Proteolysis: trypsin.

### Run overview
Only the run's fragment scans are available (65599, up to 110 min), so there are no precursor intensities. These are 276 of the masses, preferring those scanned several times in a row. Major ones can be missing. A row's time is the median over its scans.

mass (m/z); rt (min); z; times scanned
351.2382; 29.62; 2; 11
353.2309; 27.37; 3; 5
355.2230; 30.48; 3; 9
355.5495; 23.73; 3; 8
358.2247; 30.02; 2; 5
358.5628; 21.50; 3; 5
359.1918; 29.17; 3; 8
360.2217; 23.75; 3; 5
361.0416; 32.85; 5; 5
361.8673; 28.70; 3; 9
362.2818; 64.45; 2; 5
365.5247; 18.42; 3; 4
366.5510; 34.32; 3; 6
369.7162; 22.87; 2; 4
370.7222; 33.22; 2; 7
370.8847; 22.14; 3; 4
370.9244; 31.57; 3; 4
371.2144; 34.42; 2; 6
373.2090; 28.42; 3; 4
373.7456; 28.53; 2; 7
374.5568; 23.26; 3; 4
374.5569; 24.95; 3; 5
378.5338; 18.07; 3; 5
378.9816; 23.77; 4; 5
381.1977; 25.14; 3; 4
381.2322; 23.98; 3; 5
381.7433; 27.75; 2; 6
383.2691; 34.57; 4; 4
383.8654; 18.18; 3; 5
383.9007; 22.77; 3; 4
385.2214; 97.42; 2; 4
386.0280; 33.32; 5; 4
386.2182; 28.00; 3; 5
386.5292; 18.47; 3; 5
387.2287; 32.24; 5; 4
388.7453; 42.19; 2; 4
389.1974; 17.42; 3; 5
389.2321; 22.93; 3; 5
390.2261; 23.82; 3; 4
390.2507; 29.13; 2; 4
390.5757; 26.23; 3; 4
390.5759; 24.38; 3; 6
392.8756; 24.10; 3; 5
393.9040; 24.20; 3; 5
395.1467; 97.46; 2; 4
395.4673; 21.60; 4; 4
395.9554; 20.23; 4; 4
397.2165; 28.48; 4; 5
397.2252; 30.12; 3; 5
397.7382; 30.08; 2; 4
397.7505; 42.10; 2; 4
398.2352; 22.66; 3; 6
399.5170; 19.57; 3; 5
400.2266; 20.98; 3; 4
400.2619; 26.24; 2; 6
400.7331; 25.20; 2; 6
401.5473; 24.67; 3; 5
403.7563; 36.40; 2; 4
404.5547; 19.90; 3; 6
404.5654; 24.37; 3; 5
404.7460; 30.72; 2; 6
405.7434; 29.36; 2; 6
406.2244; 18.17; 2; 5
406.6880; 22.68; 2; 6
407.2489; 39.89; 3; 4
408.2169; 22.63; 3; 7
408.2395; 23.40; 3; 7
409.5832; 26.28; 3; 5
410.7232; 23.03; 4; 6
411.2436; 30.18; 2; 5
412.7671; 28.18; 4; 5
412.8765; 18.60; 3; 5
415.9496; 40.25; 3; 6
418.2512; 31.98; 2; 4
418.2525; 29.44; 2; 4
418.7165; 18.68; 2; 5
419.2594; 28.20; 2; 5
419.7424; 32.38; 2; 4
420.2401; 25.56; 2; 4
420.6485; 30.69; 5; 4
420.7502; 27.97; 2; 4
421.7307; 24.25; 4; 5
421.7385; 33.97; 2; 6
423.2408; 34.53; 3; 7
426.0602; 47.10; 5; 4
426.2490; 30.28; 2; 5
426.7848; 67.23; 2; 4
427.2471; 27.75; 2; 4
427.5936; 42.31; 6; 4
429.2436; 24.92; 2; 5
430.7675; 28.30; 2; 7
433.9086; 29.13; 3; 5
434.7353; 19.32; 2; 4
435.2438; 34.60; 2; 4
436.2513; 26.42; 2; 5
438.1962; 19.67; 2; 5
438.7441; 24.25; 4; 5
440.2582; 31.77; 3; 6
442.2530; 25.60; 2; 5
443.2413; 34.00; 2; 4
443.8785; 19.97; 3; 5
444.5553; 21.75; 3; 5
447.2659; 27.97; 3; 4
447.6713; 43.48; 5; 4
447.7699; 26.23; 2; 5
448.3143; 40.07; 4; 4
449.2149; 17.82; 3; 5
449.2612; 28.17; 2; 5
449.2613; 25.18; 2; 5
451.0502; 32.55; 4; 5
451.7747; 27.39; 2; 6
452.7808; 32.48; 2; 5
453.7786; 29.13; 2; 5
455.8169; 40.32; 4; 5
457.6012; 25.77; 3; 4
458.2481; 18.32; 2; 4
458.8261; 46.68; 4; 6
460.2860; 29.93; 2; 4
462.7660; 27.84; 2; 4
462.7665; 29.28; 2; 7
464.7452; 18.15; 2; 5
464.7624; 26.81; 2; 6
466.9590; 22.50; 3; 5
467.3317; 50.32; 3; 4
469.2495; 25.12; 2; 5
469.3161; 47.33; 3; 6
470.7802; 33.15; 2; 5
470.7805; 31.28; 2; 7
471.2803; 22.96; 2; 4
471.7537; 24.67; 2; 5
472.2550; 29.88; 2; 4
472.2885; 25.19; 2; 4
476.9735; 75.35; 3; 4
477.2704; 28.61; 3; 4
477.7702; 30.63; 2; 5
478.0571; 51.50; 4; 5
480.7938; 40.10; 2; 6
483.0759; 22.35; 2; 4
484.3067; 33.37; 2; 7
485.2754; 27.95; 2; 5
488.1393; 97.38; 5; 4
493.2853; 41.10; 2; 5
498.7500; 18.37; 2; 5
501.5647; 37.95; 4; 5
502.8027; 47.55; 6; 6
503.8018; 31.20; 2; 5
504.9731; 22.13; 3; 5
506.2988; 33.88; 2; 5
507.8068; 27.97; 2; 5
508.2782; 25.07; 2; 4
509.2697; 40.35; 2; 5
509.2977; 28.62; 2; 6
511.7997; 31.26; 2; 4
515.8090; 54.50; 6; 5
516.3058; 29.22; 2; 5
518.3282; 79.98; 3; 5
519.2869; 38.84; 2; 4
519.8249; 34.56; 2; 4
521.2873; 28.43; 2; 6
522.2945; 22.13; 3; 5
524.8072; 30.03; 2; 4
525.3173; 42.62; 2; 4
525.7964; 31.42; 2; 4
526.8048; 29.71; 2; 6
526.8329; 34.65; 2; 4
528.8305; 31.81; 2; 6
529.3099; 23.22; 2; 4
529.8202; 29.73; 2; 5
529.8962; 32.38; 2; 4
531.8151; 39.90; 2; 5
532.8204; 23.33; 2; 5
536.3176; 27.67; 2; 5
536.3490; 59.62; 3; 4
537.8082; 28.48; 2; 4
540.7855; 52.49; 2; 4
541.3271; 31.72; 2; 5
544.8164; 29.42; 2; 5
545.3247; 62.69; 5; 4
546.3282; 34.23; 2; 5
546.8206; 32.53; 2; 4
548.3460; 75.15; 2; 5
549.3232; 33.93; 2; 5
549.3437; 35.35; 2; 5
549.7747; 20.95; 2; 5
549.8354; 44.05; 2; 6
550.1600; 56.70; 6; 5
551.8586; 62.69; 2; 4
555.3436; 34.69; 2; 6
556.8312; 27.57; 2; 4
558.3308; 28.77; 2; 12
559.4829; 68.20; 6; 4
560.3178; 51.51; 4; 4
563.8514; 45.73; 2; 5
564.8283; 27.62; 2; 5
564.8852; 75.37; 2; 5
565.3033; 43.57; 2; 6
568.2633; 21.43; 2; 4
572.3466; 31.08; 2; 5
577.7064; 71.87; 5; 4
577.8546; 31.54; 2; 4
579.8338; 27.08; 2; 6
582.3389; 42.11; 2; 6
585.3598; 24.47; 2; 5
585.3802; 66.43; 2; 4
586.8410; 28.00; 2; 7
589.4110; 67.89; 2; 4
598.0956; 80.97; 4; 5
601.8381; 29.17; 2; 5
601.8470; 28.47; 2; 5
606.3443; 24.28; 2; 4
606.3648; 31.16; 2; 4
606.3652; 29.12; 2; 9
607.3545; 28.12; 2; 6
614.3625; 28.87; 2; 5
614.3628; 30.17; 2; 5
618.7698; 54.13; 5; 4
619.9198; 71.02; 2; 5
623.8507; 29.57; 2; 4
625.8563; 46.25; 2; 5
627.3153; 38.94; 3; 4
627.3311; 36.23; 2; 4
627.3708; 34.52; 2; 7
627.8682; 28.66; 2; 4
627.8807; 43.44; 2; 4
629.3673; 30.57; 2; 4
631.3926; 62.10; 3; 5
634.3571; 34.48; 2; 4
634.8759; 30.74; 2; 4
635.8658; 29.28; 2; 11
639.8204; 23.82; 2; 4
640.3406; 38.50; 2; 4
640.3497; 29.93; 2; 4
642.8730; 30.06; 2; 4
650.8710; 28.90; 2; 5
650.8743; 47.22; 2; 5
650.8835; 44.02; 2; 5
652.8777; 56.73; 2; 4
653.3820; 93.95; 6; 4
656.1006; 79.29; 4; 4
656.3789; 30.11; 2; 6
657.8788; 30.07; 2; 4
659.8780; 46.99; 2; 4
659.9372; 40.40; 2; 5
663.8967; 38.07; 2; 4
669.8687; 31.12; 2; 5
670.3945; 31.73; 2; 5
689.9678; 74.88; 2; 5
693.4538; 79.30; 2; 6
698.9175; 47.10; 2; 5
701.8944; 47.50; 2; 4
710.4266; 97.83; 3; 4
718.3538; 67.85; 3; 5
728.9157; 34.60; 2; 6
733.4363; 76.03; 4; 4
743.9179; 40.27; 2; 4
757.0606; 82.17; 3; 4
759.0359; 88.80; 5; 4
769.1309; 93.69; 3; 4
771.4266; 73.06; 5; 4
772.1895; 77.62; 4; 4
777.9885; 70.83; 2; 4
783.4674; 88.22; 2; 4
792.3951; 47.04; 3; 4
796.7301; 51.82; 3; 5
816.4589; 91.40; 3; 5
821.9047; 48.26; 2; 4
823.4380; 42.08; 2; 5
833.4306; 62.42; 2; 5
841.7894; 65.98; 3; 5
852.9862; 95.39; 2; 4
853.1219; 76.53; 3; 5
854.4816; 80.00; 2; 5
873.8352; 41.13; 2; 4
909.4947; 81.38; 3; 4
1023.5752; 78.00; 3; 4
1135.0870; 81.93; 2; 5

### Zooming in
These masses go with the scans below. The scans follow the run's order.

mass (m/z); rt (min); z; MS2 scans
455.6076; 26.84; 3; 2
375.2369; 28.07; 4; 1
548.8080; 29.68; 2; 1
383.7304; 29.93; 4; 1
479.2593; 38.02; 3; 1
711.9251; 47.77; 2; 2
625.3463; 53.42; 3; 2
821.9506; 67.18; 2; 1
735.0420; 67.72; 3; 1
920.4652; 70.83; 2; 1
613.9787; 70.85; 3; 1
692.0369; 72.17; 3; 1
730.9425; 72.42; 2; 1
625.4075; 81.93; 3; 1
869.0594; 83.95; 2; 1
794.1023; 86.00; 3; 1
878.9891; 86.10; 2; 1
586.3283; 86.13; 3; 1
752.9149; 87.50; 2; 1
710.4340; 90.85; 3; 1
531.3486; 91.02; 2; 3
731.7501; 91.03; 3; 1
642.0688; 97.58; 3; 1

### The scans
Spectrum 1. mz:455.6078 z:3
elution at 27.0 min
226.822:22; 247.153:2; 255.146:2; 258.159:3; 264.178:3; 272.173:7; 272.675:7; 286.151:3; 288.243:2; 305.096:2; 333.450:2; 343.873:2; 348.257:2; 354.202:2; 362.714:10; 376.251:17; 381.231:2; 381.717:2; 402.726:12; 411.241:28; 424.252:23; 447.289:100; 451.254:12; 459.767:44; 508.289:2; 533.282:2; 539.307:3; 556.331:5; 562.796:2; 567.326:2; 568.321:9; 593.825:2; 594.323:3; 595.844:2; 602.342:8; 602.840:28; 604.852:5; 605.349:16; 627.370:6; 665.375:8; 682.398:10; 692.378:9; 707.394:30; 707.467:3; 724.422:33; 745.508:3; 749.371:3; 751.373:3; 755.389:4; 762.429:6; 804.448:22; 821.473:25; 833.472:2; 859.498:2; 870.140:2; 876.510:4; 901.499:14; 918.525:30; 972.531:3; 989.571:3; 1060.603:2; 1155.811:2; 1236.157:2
Proposed sequence: [+304.2071]-AAPPPAQRPR
Match confidence: 99%
What each peak is:
- 255.146: y2-NH3
- 272.173: y2
- 348.257: a1
- 354.202: y6-NH3 2+
- 362.714: y6 2+
- 376.251: b1
- 402.726: y7-NH3 2+
- 411.241: y7 2+
- 447.289: b2
- 451.254: y8-NH3 2+
- 459.767: y8 2+
- 539.307: y4-NH3
- 556.331: y4
- 627.370: y5
- 707.394: y6-NH3
- 724.422: y6
- 804.448: y7-NH3
- 821.473: y7
- 901.499: y8-NH3
- 918.525: y8
- 972.531: y9-NH3
- 989.571: y9

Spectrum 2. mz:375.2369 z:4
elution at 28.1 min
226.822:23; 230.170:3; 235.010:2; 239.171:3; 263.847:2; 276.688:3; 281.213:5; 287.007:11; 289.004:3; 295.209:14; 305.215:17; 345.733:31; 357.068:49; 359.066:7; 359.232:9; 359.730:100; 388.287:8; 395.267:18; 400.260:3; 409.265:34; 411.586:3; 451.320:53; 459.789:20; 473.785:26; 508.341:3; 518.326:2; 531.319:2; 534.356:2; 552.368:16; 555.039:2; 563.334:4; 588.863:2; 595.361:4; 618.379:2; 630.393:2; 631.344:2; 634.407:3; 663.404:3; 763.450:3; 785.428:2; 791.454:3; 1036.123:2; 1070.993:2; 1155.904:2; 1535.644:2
Proposed sequence: RK[+304.2071]EVETK[+304.2071]
Match confidence: 99%
What each peak is:
- 276.688: y2 2+
- 295.209: b2 2+
- 305.215: intact tag
- 359.730: b3 2+
- 400.260: b4-H2O 2+
- 409.265: b4 2+
- 451.320: y1
- 473.785: b5 2+
- 534.356: y2-H2O
- 552.368: y2
- 663.404: y3-H2O
- 763.450: y4-NH3

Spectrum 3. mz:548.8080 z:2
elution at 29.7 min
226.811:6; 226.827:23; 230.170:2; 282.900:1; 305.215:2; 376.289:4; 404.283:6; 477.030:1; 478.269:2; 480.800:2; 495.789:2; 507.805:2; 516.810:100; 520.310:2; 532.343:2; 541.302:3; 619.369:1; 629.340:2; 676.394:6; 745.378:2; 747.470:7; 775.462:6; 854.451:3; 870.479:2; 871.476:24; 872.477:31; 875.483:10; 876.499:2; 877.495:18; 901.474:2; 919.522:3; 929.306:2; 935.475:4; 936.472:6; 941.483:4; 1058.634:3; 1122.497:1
Proposed sequence: [+304.2071]-VQSGVM[+15.9949]R
Match confidence: 90%
What each peak is:
- 305.215: intact tag
- 376.289: a1
- 404.283: b1
- 516.810: precursor-CH4SO 2+
- 532.343: b2
- 619.369: b3
- 676.394: b4
- 747.470: a5
- 775.462: b5

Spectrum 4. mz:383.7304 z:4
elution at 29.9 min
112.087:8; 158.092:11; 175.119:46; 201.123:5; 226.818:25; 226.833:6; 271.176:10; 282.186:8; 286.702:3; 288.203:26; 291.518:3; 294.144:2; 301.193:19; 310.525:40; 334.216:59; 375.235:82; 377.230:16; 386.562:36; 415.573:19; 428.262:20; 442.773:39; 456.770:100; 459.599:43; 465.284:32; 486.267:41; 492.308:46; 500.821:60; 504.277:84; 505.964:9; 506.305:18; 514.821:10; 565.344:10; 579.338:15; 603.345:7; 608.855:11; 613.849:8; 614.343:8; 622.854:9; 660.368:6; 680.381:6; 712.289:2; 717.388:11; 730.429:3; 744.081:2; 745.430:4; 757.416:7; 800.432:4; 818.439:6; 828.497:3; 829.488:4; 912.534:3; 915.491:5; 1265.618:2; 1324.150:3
Proposed sequence: [+304.2071]-RRPTGGVESLR
Match confidence: 99%
What each peak is:
- 112.087: immonium R-NH3
- 158.092: y1-NH3
- 175.119: y1
- 201.123: internal SL
- 271.176: y2-NH3
- 288.203: y2
- 291.518: b5 3+
- 310.525: b6 3+
- 375.235: y3
- 386.562: b8 3+
- 415.573: b9 3+
- 428.262: b5-NH3 2+
- 456.770: b6-NH3 2+
- 465.284: b6 2+
- 486.267: y4-H2O
- 504.277: y4
- 506.305: b7-NH3 2+
- 514.821: b7 2+
- 579.338: b8 2+
- 603.345: y5
- 613.849: b9-H2O 2+
- 614.343: b9-NH3 2+
- 622.854: b9 2+
- 660.368: y6
- 717.388: y7
- 800.432: y8-H2O
- 818.439: y8
- 912.534: b6-NH3
- 915.491: y9

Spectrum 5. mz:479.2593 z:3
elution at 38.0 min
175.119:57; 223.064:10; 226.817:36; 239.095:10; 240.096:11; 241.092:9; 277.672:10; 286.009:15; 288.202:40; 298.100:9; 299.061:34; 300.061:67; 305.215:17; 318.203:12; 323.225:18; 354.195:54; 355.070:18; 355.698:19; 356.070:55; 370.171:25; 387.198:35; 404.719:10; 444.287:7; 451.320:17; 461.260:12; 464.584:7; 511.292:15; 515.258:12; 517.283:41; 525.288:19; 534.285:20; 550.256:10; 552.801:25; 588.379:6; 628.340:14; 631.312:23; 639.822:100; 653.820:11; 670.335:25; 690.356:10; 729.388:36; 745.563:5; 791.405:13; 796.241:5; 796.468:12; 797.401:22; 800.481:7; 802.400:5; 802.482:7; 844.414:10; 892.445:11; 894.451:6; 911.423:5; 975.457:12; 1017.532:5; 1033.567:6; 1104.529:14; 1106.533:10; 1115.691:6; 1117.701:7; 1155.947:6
Proposed sequence: [+304.2071]-RMDTLQPDR
Match confidence: 99%
What each peak is:
- 175.119: y1
- 305.215: intact tag
- 354.195: b3 2+
- 370.171: y3-NH3
- 387.198: y3
- 404.719: b4 2+
- 461.260: b5 2+
- 515.258: y4
- 525.288: b6 2+
- 628.340: y5
- 690.356: b3-NH3
- 729.388: y6
- 791.405: b4-NH3
- 844.414: y7
- 975.457: y8

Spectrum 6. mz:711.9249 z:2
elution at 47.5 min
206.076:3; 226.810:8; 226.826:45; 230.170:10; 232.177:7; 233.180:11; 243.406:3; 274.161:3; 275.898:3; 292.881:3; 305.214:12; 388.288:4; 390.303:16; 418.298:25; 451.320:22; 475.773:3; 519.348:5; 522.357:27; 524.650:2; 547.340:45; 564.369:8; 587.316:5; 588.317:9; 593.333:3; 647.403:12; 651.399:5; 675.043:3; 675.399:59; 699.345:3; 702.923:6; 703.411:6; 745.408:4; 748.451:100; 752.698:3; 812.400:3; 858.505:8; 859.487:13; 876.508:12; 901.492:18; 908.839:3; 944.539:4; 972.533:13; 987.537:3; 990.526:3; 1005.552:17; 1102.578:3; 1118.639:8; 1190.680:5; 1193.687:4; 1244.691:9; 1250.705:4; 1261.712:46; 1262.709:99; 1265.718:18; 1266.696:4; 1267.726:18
Proposed sequence: [+304.2071]-LEQPEAK[+304.2071]
Match confidence: 99%
What each peak is:
- 305.214: intact tag
- 390.303: a1
- 418.298: b1
- 451.320: y1
- 519.348: a2
- 522.357: y2
- 547.340: b2
- 647.403: a3
- 651.399: y3
- 675.399: b3
- 702.923: precursor-H2O 2+
- 703.411: precursor-NH3 2+
- 748.451: y4
- 858.505: y5-H2O
- 859.487: y5-NH3
- 876.508: y5
- 901.492: b5
- 944.539: a6
- 972.533: b6
- 987.537: y6-H2O
- 1005.552: y6

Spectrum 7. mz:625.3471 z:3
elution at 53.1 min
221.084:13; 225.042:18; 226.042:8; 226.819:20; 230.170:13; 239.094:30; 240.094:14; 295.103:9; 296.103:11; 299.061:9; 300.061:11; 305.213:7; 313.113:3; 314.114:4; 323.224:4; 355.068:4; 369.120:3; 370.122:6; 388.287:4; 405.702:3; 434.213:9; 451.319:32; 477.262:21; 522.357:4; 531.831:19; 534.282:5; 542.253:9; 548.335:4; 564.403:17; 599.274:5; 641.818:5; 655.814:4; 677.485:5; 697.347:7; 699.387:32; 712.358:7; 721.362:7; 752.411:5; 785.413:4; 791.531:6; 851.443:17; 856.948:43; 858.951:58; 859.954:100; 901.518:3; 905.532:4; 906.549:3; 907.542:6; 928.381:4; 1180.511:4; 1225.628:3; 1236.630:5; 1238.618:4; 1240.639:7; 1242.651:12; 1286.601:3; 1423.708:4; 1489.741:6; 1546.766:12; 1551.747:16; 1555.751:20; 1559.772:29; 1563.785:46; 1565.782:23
Proposed sequence: [+304.2071]-GDGYDRDNLLK[+304.2071]
Match confidence: 99%
What each peak is:
- 305.213: intact tag
- 451.319: y1
- 477.262: b2
- 531.831: y6 2+
- 534.282: b3
- 542.253: b7 2+
- 564.403: y2
- 599.274: b8 2+
- 655.814: b9 2+
- 677.485: y3
- 697.347: b4
- 699.387: y9 2+
- 712.358: b10 2+
- 791.531: y4
- 906.549: y5
- 1180.511: b8-NH3
- 1423.708: b10

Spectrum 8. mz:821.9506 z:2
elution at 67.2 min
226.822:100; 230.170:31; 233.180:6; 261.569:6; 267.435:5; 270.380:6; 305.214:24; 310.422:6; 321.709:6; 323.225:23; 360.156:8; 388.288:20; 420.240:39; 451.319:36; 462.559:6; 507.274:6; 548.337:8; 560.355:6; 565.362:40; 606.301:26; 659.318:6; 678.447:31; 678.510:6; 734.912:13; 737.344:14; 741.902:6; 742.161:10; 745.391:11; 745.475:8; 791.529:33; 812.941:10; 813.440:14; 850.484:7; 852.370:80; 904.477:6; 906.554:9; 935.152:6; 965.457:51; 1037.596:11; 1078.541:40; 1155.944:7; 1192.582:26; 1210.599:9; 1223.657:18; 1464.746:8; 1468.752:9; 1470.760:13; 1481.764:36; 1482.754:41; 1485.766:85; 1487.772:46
Proposed sequence: [+304.2071]-DGEMDLLNK[+304.2071]
Match confidence: 99%
What each peak is:
- 305.214: intact tag
- 360.156: internal MDL
- 420.240: b1
- 451.319: y1
- 548.337: y2-NH3
- 565.362: y2
- 606.301: b3
- 678.447: y3
- 737.344: b4
- 791.529: y4
- 812.941: precursor-H2O 2+
- 813.440: precursor-NH3 2+
- 852.370: b5
- 906.554: y5
- 965.457: b6
- 1037.596: y6
- 1078.541: b7
- 1192.582: b8
- 1223.657: y8

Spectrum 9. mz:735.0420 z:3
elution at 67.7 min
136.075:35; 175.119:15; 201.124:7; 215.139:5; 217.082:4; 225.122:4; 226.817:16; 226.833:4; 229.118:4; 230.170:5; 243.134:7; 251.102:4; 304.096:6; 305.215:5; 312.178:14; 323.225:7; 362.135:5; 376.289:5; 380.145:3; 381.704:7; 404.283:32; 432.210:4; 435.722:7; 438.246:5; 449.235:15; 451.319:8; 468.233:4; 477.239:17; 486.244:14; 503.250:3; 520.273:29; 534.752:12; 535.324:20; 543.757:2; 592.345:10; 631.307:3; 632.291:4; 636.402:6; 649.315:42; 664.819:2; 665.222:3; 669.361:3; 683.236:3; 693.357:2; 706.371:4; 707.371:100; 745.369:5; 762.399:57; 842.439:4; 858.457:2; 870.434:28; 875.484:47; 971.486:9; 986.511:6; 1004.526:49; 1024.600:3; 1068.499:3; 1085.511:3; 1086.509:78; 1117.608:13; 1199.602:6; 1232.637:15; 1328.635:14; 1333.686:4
Proposed sequence: [+304.2071]-VMGDYTDIEIIEAHHR
Match confidence: 99%
What each peak is:
- 136.075: immonium Y
- 175.119: y1
- 201.124: internal DI-CO
- 215.139: internal IE-CO
- 217.082: internal TD
- 225.122: y3 2+
- 229.118: internal DI
- 243.134: internal IE
- 304.096: internal MGD
- 305.215: intact tag
- 312.178: y2
- 362.135: internal DYT-H2O
- 376.289: a1
- 380.145: internal DYT
- 381.704: y6 2+
- 404.283: b1
- 432.210: y3-NH3
- 438.246: y7 2+
- 449.235: y3
- 503.250: y4-NH3
- 520.273: y4
- 535.324: b2
- 592.345: b3
- 631.307: y5-H2O
- 632.291: y5-NH3
- 649.315: y5
- 707.371: b4
- 745.369: y6-NH3
- 762.399: y6
- 842.439: a5
- 858.457: y7-NH3
- 870.434: b5
- 875.484: y7
- 971.486: b6
- 986.511: y8-H2O
- 1004.526: y8
- 1068.499: b7-H2O
- 1086.509: b7
- 1117.608: y9
- 1199.602: b8
- 1232.637: y10
- 1328.635: b9
- 1333.686: y11

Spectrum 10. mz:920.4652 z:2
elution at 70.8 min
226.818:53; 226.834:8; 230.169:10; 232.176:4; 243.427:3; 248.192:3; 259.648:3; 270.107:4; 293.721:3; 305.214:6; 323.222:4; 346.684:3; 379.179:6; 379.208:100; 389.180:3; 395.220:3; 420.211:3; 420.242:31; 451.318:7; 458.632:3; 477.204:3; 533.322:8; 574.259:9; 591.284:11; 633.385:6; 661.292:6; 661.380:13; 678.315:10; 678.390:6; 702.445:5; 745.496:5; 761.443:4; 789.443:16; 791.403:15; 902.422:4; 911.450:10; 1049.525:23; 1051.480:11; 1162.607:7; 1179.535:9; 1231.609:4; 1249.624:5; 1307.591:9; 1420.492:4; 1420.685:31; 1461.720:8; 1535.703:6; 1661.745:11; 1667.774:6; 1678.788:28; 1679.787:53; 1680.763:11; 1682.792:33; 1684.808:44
Proposed sequence: [+304.2071]-DLQQMEISPDGFR
Match confidence: 99%
What each peak is:
- 270.107: internal PDG
- 305.214: intact tag
- 379.208: y3
- 420.242: b1
- 477.204: y4-NH3
- 533.322: b2
- 574.259: y5-NH3
- 591.284: y5
- 633.385: a3
- 661.292: y6-NH3
- 661.380: b3
- 678.315: y6
- 761.443: a4
- 789.443: b4
- 791.403: y7
- 902.422: y8-H2O
- 911.450: precursor-H2O 2+
- 1049.525: b6
- 1051.480: y9
- 1162.607: b7
- 1179.535: y10
- 1231.609: b8-H2O
- 1249.624: b8
- 1307.591: y11
- 1420.685: y12
- 1461.720: b10

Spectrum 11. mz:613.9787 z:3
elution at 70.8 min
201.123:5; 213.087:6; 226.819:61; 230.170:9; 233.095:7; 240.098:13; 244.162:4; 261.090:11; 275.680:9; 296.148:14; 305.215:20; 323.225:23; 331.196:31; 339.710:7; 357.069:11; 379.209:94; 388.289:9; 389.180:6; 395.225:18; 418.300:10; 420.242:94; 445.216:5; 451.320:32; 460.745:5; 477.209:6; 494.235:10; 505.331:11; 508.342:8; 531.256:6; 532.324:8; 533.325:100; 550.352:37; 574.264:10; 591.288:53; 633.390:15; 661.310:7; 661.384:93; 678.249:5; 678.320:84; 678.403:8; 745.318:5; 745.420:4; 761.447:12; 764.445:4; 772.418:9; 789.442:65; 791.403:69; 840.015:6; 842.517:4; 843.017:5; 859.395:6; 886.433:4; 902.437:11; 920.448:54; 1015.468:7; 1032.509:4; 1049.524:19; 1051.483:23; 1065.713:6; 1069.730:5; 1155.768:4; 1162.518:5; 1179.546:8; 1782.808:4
The same neutral mass as scan 10, at another charge and at about the same time. Shared peaks include scan 10's b4, b6, y3, y5, y6, y7, y9 and y10.
Proposed sequence: [+304.2071]-DLQQMEISPDGFR
Match confidence: 99%
What each peak is:
- 201.123: internal IS
- 213.087: internal PD
- 233.095: internal ME-CO
- 261.090: internal ME
- 296.148: y5 2+
- 305.215: intact tag
- 379.209: y3
- 420.242: b1
- 477.209: y4-NH3
- 494.235: y4
- 505.331: a2
- 533.325: b2
- 574.264: y5-NH3
- 591.288: y5
- 633.390: a3
- 661.384: b3
- 678.320: y6
- 761.447: a4
- 772.418: b4-NH3
- 789.442: b4
- 791.403: y7
- 902.437: y8-H2O
- 920.448: y8
- 1049.524: b6
- 1051.483: y9
- 1162.518: y10-NH3
- 1179.546: y10

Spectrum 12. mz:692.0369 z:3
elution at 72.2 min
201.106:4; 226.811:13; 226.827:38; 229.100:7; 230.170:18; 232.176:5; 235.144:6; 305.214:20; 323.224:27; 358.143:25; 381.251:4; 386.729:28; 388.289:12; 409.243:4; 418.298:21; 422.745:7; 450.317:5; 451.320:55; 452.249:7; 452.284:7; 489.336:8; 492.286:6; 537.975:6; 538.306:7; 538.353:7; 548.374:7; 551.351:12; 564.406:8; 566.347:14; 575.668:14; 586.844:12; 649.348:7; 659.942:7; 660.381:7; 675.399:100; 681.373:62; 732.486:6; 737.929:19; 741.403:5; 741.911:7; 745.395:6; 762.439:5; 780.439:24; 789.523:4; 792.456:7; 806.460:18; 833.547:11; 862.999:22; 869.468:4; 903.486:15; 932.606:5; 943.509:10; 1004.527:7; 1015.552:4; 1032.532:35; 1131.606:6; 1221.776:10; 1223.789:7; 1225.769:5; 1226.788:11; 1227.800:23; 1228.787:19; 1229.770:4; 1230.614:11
Proposed sequence: [+304.2071]-LAGEPMEVYVN[+0.9840]DK[+304.2071]
Match confidence: 99%
What each peak is:
- 305.214: intact tag
- 358.143: internal EPM
- 418.298: b1
- 451.320: y1
- 489.336: b2
- 566.347: y2
- 675.399: b4
- 681.373: y3
- 780.439: y4
- 903.486: b6
- 943.509: y5
- 1032.532: b7
- 1131.606: b8

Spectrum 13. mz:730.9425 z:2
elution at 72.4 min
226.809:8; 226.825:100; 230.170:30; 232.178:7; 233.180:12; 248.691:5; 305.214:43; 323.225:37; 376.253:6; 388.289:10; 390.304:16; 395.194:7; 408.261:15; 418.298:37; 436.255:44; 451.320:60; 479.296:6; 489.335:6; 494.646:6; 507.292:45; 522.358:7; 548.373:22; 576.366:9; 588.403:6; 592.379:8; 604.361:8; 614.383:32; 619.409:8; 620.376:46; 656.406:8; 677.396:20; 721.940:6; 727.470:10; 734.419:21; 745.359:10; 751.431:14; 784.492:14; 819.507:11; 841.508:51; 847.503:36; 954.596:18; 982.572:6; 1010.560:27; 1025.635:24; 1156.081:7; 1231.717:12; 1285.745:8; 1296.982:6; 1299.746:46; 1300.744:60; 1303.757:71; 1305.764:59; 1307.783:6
Proposed sequence: [+304.2071]-MALGGLYK[+304.2071]
Match confidence: 99%
What each peak is:
- 305.214: intact tag
- 408.261: a1
- 436.255: b1
- 451.320: y1
- 479.296: a2
- 507.292: b2
- 592.379: a3
- 614.383: y2
- 620.376: b3
- 677.396: b4
- 721.940: precursor-H2O 2+
- 727.470: y3
- 734.419: b5
- 784.492: y4
- 819.507: a6
- 841.508: y5
- 847.503: b6
- 954.596: y6
- 982.572: a7
- 1010.560: b7
- 1025.635: y7

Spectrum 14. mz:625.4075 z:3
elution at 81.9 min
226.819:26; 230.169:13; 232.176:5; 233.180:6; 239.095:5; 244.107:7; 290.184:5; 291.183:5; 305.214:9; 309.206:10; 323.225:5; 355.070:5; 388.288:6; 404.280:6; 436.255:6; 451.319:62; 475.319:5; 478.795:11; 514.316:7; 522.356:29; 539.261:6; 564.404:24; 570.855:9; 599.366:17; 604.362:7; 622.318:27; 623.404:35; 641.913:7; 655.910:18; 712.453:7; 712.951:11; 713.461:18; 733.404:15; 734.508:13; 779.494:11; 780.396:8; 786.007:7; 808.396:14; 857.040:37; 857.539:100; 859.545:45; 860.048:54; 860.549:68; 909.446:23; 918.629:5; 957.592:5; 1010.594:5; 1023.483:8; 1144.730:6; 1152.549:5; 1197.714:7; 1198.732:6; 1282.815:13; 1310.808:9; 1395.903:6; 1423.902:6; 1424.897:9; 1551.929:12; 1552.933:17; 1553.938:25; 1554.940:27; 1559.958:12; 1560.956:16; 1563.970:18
Proposed sequence: [+304.2071]-VGRLPEALGILK[+304.2071]
Match confidence: 99%
What each peak is:
- 305.214: intact tag
- 309.206: b3 2+
- 404.280: b1
- 451.319: y1
- 478.795: b6 2+
- 514.316: b7 2+
- 564.404: y2
- 570.855: b8 2+
- 599.366: b9 2+
- 655.910: b10 2+
- 712.453: b11 2+
- 712.951: b11 2+ isotope
- 713.461: b4-NH3
- 734.508: y4
- 918.629: y6
- 1010.594: b7-NH3
- 1144.730: y8
- 1282.815: a10
- 1310.808: b10
- 1395.903: y10-H2O
- 1423.902: b11
- 1424.897: b11 isotope

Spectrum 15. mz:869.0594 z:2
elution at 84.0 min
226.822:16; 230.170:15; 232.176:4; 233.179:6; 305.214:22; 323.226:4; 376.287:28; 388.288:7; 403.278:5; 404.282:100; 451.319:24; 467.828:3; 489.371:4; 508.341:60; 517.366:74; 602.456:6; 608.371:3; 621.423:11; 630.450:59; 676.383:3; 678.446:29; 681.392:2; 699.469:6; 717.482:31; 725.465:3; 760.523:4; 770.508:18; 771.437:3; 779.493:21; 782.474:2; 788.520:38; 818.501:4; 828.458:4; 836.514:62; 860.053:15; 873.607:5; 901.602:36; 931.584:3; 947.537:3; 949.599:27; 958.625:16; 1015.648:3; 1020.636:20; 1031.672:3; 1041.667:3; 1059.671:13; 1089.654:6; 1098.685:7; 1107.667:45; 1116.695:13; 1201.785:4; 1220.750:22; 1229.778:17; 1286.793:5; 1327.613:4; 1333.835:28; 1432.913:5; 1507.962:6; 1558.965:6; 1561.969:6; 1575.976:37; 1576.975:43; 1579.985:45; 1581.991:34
Proposed sequence: [+304.2071]-VIISALGTGIGK[+304.2071]
Match confidence: 99%
What each peak is:
- 305.214: intact tag
- 376.287: a1
- 404.282: b1
- 451.319: y1
- 489.371: a2
- 508.341: y2
- 517.366: b2
- 602.456: a3
- 621.423: y3
- 630.450: b3
- 678.446: y4
- 699.469: b4-H2O
- 717.482: b4
- 760.523: a5
- 770.508: b5-H2O
- 779.493: y5
- 788.520: b5
- 818.501: y6-H2O
- 836.514: y6
- 860.053: precursor-H2O 2+
- 873.607: a6
- 901.602: b6
- 931.584: y7-H2O
- 949.599: y7
- 958.625: b7
- 1020.636: y8
- 1031.672: a8
- 1041.667: b8-H2O
- 1059.671: b8
- 1089.654: y9-H2O
- 1098.685: b9-H2O
- 1107.667: y9
- 1116.695: b9
- 1201.785: a10
- 1220.750: y10
- 1229.778: b10
- 1286.793: b11
- 1333.835: y11

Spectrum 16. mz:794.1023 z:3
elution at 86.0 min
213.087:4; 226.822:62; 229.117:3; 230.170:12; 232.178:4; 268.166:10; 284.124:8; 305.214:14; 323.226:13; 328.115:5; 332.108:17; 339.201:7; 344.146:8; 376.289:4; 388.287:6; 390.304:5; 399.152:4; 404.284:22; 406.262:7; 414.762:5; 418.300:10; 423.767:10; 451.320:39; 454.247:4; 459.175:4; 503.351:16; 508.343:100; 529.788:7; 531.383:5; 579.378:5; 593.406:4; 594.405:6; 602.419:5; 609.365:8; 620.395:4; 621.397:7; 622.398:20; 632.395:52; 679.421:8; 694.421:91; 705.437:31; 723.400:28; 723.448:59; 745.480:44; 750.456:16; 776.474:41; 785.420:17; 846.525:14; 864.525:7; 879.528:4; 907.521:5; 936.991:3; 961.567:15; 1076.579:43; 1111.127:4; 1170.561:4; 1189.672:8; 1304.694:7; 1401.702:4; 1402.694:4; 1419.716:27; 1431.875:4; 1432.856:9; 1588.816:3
Proposed sequence: [+304.2071]-VVEITDDIDDPAVWGK[+304.2071]
Match confidence: 99%
What each peak is:
- 213.087: internal DP
- 229.117: internal VE
- 268.166: internal PAV
- 284.124: internal DPA
- 305.214: intact tag
- 328.115: internal DDP
- 332.108: internal TDD
- 339.201: y3-NH3 2+
- 344.146: internal DDI
- 376.289: a1
- 399.152: internal DDPA
- 404.284: b1
- 451.320: y1
- 454.247: internal PAVW
- 459.175: internal DDID
- 503.351: b2
- 508.343: y2
- 632.395: b3
- 694.421: y3
- 745.480: b4
- 846.525: b5
- 864.525: y5
- 1076.579: b7
- 1189.672: b8
- 1304.694: b9
- 1401.702: b10-H2O
- 1402.694: b10-H2O isotope
- 1419.716: b10

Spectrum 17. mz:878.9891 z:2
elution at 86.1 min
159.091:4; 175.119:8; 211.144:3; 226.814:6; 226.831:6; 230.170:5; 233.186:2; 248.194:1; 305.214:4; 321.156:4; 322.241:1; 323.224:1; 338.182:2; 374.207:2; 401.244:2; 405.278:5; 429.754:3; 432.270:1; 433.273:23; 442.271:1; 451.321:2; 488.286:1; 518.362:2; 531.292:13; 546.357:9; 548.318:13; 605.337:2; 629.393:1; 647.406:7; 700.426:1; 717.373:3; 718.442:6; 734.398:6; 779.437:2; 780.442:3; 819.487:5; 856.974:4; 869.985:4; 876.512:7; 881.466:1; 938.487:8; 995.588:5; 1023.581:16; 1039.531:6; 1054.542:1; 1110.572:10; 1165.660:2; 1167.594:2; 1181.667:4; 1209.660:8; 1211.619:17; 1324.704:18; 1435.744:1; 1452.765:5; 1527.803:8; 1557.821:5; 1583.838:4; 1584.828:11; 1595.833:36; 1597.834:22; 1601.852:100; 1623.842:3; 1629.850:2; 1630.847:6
Proposed sequence: [+304.2071]-QLTATGFWPLYR
Match confidence: 99%
What each peak is:
- 159.091: immonium W
- 175.119: y1
- 211.144: internal PL
- 305.214: intact tag
- 321.156: y2-NH3
- 338.182: y2
- 374.207: internal PLY
- 405.278: a1
- 433.273: b1
- 518.362: a2
- 531.292: y4-NH3
- 546.357: b2
- 548.318: y4
- 629.393: b3-H2O
- 647.406: b3
- 700.426: b4-H2O
- 717.373: y5-NH3
- 718.442: b4
- 734.398: y5
- 819.487: b5
- 869.985: precursor-H2O 2+
- 876.512: b6
- 881.466: y6
- 938.487: y7
- 995.588: a7
- 1023.581: b7
- 1039.531: y8
- 1110.572: y9
- 1181.667: a8
- 1209.660: b8
- 1211.619: y10
- 1324.704: y11

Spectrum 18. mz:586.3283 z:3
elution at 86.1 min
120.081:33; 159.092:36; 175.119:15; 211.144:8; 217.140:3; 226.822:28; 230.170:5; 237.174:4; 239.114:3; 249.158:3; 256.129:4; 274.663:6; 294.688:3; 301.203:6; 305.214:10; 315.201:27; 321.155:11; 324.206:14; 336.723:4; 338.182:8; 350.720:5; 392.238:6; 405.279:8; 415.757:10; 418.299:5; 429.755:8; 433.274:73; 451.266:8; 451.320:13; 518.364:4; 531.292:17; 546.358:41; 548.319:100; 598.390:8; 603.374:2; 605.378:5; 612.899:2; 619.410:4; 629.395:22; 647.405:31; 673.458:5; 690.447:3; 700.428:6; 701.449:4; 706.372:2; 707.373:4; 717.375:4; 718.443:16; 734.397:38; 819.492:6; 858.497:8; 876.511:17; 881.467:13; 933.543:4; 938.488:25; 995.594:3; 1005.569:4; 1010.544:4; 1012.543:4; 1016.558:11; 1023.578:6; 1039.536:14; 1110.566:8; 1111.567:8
The same neutral mass as scan 17, at another charge and at about the same time. The peaks in common include scan 17's y1, y2, y4, y5, y6, y7, y8 and y9.
Proposed sequence: [+304.2071]-QLTATGFWPLYR
Match confidence: 99%
What each peak is:
- 120.081: immonium F
- 159.092: immonium W
- 175.119: y1
- 211.144: internal PL
- 274.663: y4 2+
- 305.214: intact tag
- 321.155: y2-NH3
- 338.182: y2
- 405.279: a1
- 433.274: b1
- 451.266: y3
- 518.364: a2
- 531.292: y4-NH3
- 546.358: b2
- 548.319: y4
- 619.410: a3
- 629.395: b3-H2O
- 647.405: b3
- 690.447: a4
- 700.428: b4-H2O
- 717.375: y5-NH3
- 718.443: b4
- 734.397: y5
- 819.492: b5
- 858.497: b6-H2O
- 876.511: b6
- 881.467: y6
- 938.488: y7
- 1005.569: b7-H2O
- 1023.578: b7
- 1039.536: y8
- 1110.566: y9
- 1111.567: y9 isotope

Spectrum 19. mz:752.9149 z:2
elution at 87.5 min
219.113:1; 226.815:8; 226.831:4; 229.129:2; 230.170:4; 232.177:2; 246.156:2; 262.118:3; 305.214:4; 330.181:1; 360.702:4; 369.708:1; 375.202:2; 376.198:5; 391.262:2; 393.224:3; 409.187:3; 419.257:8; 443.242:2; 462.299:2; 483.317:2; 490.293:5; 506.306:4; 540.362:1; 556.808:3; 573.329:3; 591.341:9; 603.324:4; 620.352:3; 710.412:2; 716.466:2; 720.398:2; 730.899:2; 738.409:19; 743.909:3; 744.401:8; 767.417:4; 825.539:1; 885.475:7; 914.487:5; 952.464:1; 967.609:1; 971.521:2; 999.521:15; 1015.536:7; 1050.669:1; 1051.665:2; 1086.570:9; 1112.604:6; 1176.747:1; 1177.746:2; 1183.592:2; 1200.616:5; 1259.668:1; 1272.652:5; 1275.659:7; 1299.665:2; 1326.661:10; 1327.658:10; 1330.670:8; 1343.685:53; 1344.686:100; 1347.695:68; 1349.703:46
Proposed sequence: [+304.2071]-NATFFNLFAR
Match confidence: 99%
What each peak is:
- 229.129: y2-NH3
- 246.156: y2
- 305.214: intact tag
- 375.202: internal FNL
- 376.198: y3-NH3
- 391.262: a1
- 393.224: y3
- 409.187: internal FFN
- 419.257: b1
- 462.299: a2
- 490.293: b2
- 506.306: y4
- 573.329: b3-H2O
- 591.341: b3
- 603.324: y5-NH3
- 620.352: y5
- 710.412: a4
- 720.398: b4-H2O
- 738.409: b4
- 743.909: precursor-H2O 2+
- 744.401: precursor-NH3 2+
- 767.417: y6
- 885.475: b5
- 914.487: y7
- 971.521: a6
- 999.521: b6
- 1015.536: y8
- 1086.570: y9
- 1112.604: b7
- 1259.668: b8

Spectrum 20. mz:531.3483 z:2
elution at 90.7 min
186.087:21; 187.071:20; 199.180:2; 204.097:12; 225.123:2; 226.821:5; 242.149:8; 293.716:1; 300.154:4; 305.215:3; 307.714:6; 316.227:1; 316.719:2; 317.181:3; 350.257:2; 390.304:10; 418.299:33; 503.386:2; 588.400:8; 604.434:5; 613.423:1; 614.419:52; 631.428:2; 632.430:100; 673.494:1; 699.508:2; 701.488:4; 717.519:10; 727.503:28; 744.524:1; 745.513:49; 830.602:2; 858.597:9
Proposed sequence: [+304.2071]-LITIIQG
Match confidence: 85%
Other contenders: [+304.2071]-ILTILQG [5%]
The I/L forms fit the peaks equally well.
What each peak is (best match):
- 186.087: y2-H2O
- 187.071: y2-NH3
- 204.097: y2
- 242.149: internal IQ
- 300.154: y3-NH3
- 305.215: intact tag
- 317.181: y3
- 390.304: a1
- 418.299: b1
- 503.386: a2
- 604.434: a3
- 614.419: b3-H2O
- 632.430: b3
- 717.519: a4
- 727.503: b4-H2O
- 745.513: b4
- 830.602: a5
- 858.597: b5

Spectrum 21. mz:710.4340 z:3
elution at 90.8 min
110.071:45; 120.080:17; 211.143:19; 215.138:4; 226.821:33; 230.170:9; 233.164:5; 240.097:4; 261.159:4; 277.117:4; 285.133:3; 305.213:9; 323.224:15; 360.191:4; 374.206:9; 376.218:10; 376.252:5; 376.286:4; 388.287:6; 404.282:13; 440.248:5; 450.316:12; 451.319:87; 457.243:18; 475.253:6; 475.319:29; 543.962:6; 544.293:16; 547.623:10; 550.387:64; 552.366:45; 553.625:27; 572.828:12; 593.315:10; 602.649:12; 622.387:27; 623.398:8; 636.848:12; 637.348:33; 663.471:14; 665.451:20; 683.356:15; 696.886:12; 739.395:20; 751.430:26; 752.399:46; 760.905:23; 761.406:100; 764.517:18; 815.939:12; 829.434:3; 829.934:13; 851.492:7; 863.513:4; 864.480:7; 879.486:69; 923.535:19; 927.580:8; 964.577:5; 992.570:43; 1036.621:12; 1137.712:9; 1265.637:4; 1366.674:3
Proposed sequence: [+304.2071]-VAFEQIPLYTLVK[+304.2071]
Match confidence: 50%
Other contenders: [+304.2071]-VAFEQLPLYTLVK[+304.2071] [50%]
The I/L forms fit the peaks equally well.
What each peak is (best match):
- 120.080: immonium F
- 305.213: intact tag
- 374.206: internal PLY
- 376.286: a1
- 404.282: b1
- 451.319: y1
- 475.253: internal PLYT
- 475.319: b2
- 550.387: y2
- 622.387: b3
- 663.471: y3
- 751.430: b4
- 764.517: y4
- 851.492: a5
- 863.513: y12 2+
- 879.486: b5
- 927.580: y5
- 964.577: a6
- 992.570: b6
- 1137.712: y7

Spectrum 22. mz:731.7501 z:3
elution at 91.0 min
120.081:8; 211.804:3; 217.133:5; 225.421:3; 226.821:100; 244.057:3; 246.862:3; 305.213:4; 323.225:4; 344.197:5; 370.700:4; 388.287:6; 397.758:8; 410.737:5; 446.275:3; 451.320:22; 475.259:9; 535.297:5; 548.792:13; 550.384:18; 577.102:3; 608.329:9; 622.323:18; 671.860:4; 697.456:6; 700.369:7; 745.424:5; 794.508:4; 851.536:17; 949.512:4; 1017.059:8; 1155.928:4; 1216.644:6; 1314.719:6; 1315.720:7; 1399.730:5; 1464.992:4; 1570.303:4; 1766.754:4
Proposed sequence: [+304.2071]-RDIMEFFVGPFVK[+304.2071]
Match confidence: 99%
What each peak is:
- 120.081: immonium F
- 305.213: intact tag
- 344.197: internal PFV
- 397.758: y4 2+
- 410.737: b4 2+
- 451.320: y1
- 475.259: b5 2+
- 548.792: b6 2+
- 550.384: y2
- 622.323: b7 2+
- 671.860: b8 2+
- 697.456: y3
- 700.369: b9 2+
- 794.508: y4
- 851.536: y5
- 949.512: b5
- 1399.730: b9

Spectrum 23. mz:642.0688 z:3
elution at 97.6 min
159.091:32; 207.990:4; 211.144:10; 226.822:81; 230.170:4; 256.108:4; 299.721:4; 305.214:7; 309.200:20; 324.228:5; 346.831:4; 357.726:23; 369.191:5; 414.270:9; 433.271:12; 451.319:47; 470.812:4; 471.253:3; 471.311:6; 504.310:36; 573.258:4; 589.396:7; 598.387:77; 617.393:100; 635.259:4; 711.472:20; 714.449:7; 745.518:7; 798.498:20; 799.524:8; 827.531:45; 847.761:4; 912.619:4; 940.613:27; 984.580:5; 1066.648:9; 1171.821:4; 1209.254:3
Proposed sequence: [+304.2071]-QALPLLWSLFK[+304.2071]
Match confidence: 99%
What each peak is:
- 159.091: immonium W
- 211.144: internal LP
- 305.214: intact tag
- 324.228: internal LPL
- 433.271: b1
- 451.319: y1
- 504.310: b2
- 589.396: a3
- 598.387: y2
- 617.393: b3
- 711.472: y3
- 714.449: b4
- 798.498: y4
- 827.531: b5
- 912.619: a6
- 940.613: b6
- 984.580: y5

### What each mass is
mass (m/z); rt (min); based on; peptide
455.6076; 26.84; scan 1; [+304.2071]-AAPPPAQRPR
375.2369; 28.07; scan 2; RK[+304.2071]EVETK[+304.2071]
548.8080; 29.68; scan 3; [+304.2071]-VQSGVM[+15.9949]R
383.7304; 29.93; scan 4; [+304.2071]-RRPTGGVESLR
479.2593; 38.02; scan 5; [+304.2071]-RMDTLQPDR
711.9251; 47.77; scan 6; [+304.2071]-LEQPEAK[+304.2071]
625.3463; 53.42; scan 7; [+304.2071]-GDGYDRDNLLK[+304.2071]
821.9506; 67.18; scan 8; [+304.2071]-DGEMDLLNK[+304.2071]
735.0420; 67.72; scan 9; [+304.2071]-VMGDYTDIEIIEAHHR
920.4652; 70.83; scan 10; [+304.2071]-DLQQMEISPDGFR
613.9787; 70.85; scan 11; [+304.2071]-DLQQMEISPDGFR
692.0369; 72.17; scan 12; [+304.2071]-LAGEPMEVYVN[+0.9840]DK[+304.2071]
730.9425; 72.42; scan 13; [+304.2071]-MALGGLYK[+304.2071]
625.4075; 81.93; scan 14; [+304.2071]-VGRLPEALGILK[+304.2071]
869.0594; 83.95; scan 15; [+304.2071]-VIISALGTGIGK[+304.2071]
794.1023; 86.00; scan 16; [+304.2071]-VVEITDDIDDPAVWGK[+304.2071]
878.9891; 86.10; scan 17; [+304.2071]-QLTATGFWPLYR
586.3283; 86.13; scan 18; [+304.2071]-QLTATGFWPLYR
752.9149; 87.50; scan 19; [+304.2071]-NATFFNLFAR
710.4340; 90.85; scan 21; [+304.2071]-VAFEQIPLYTLVK[+304.2071] (I or L uncertain)
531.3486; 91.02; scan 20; [+304.2071]-LITIIQG
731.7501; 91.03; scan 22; [+304.2071]-RDIMEFFVGPFVK[+304.2071]
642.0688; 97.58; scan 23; [+304.2071]-QALPLLWSLFK[+304.2071]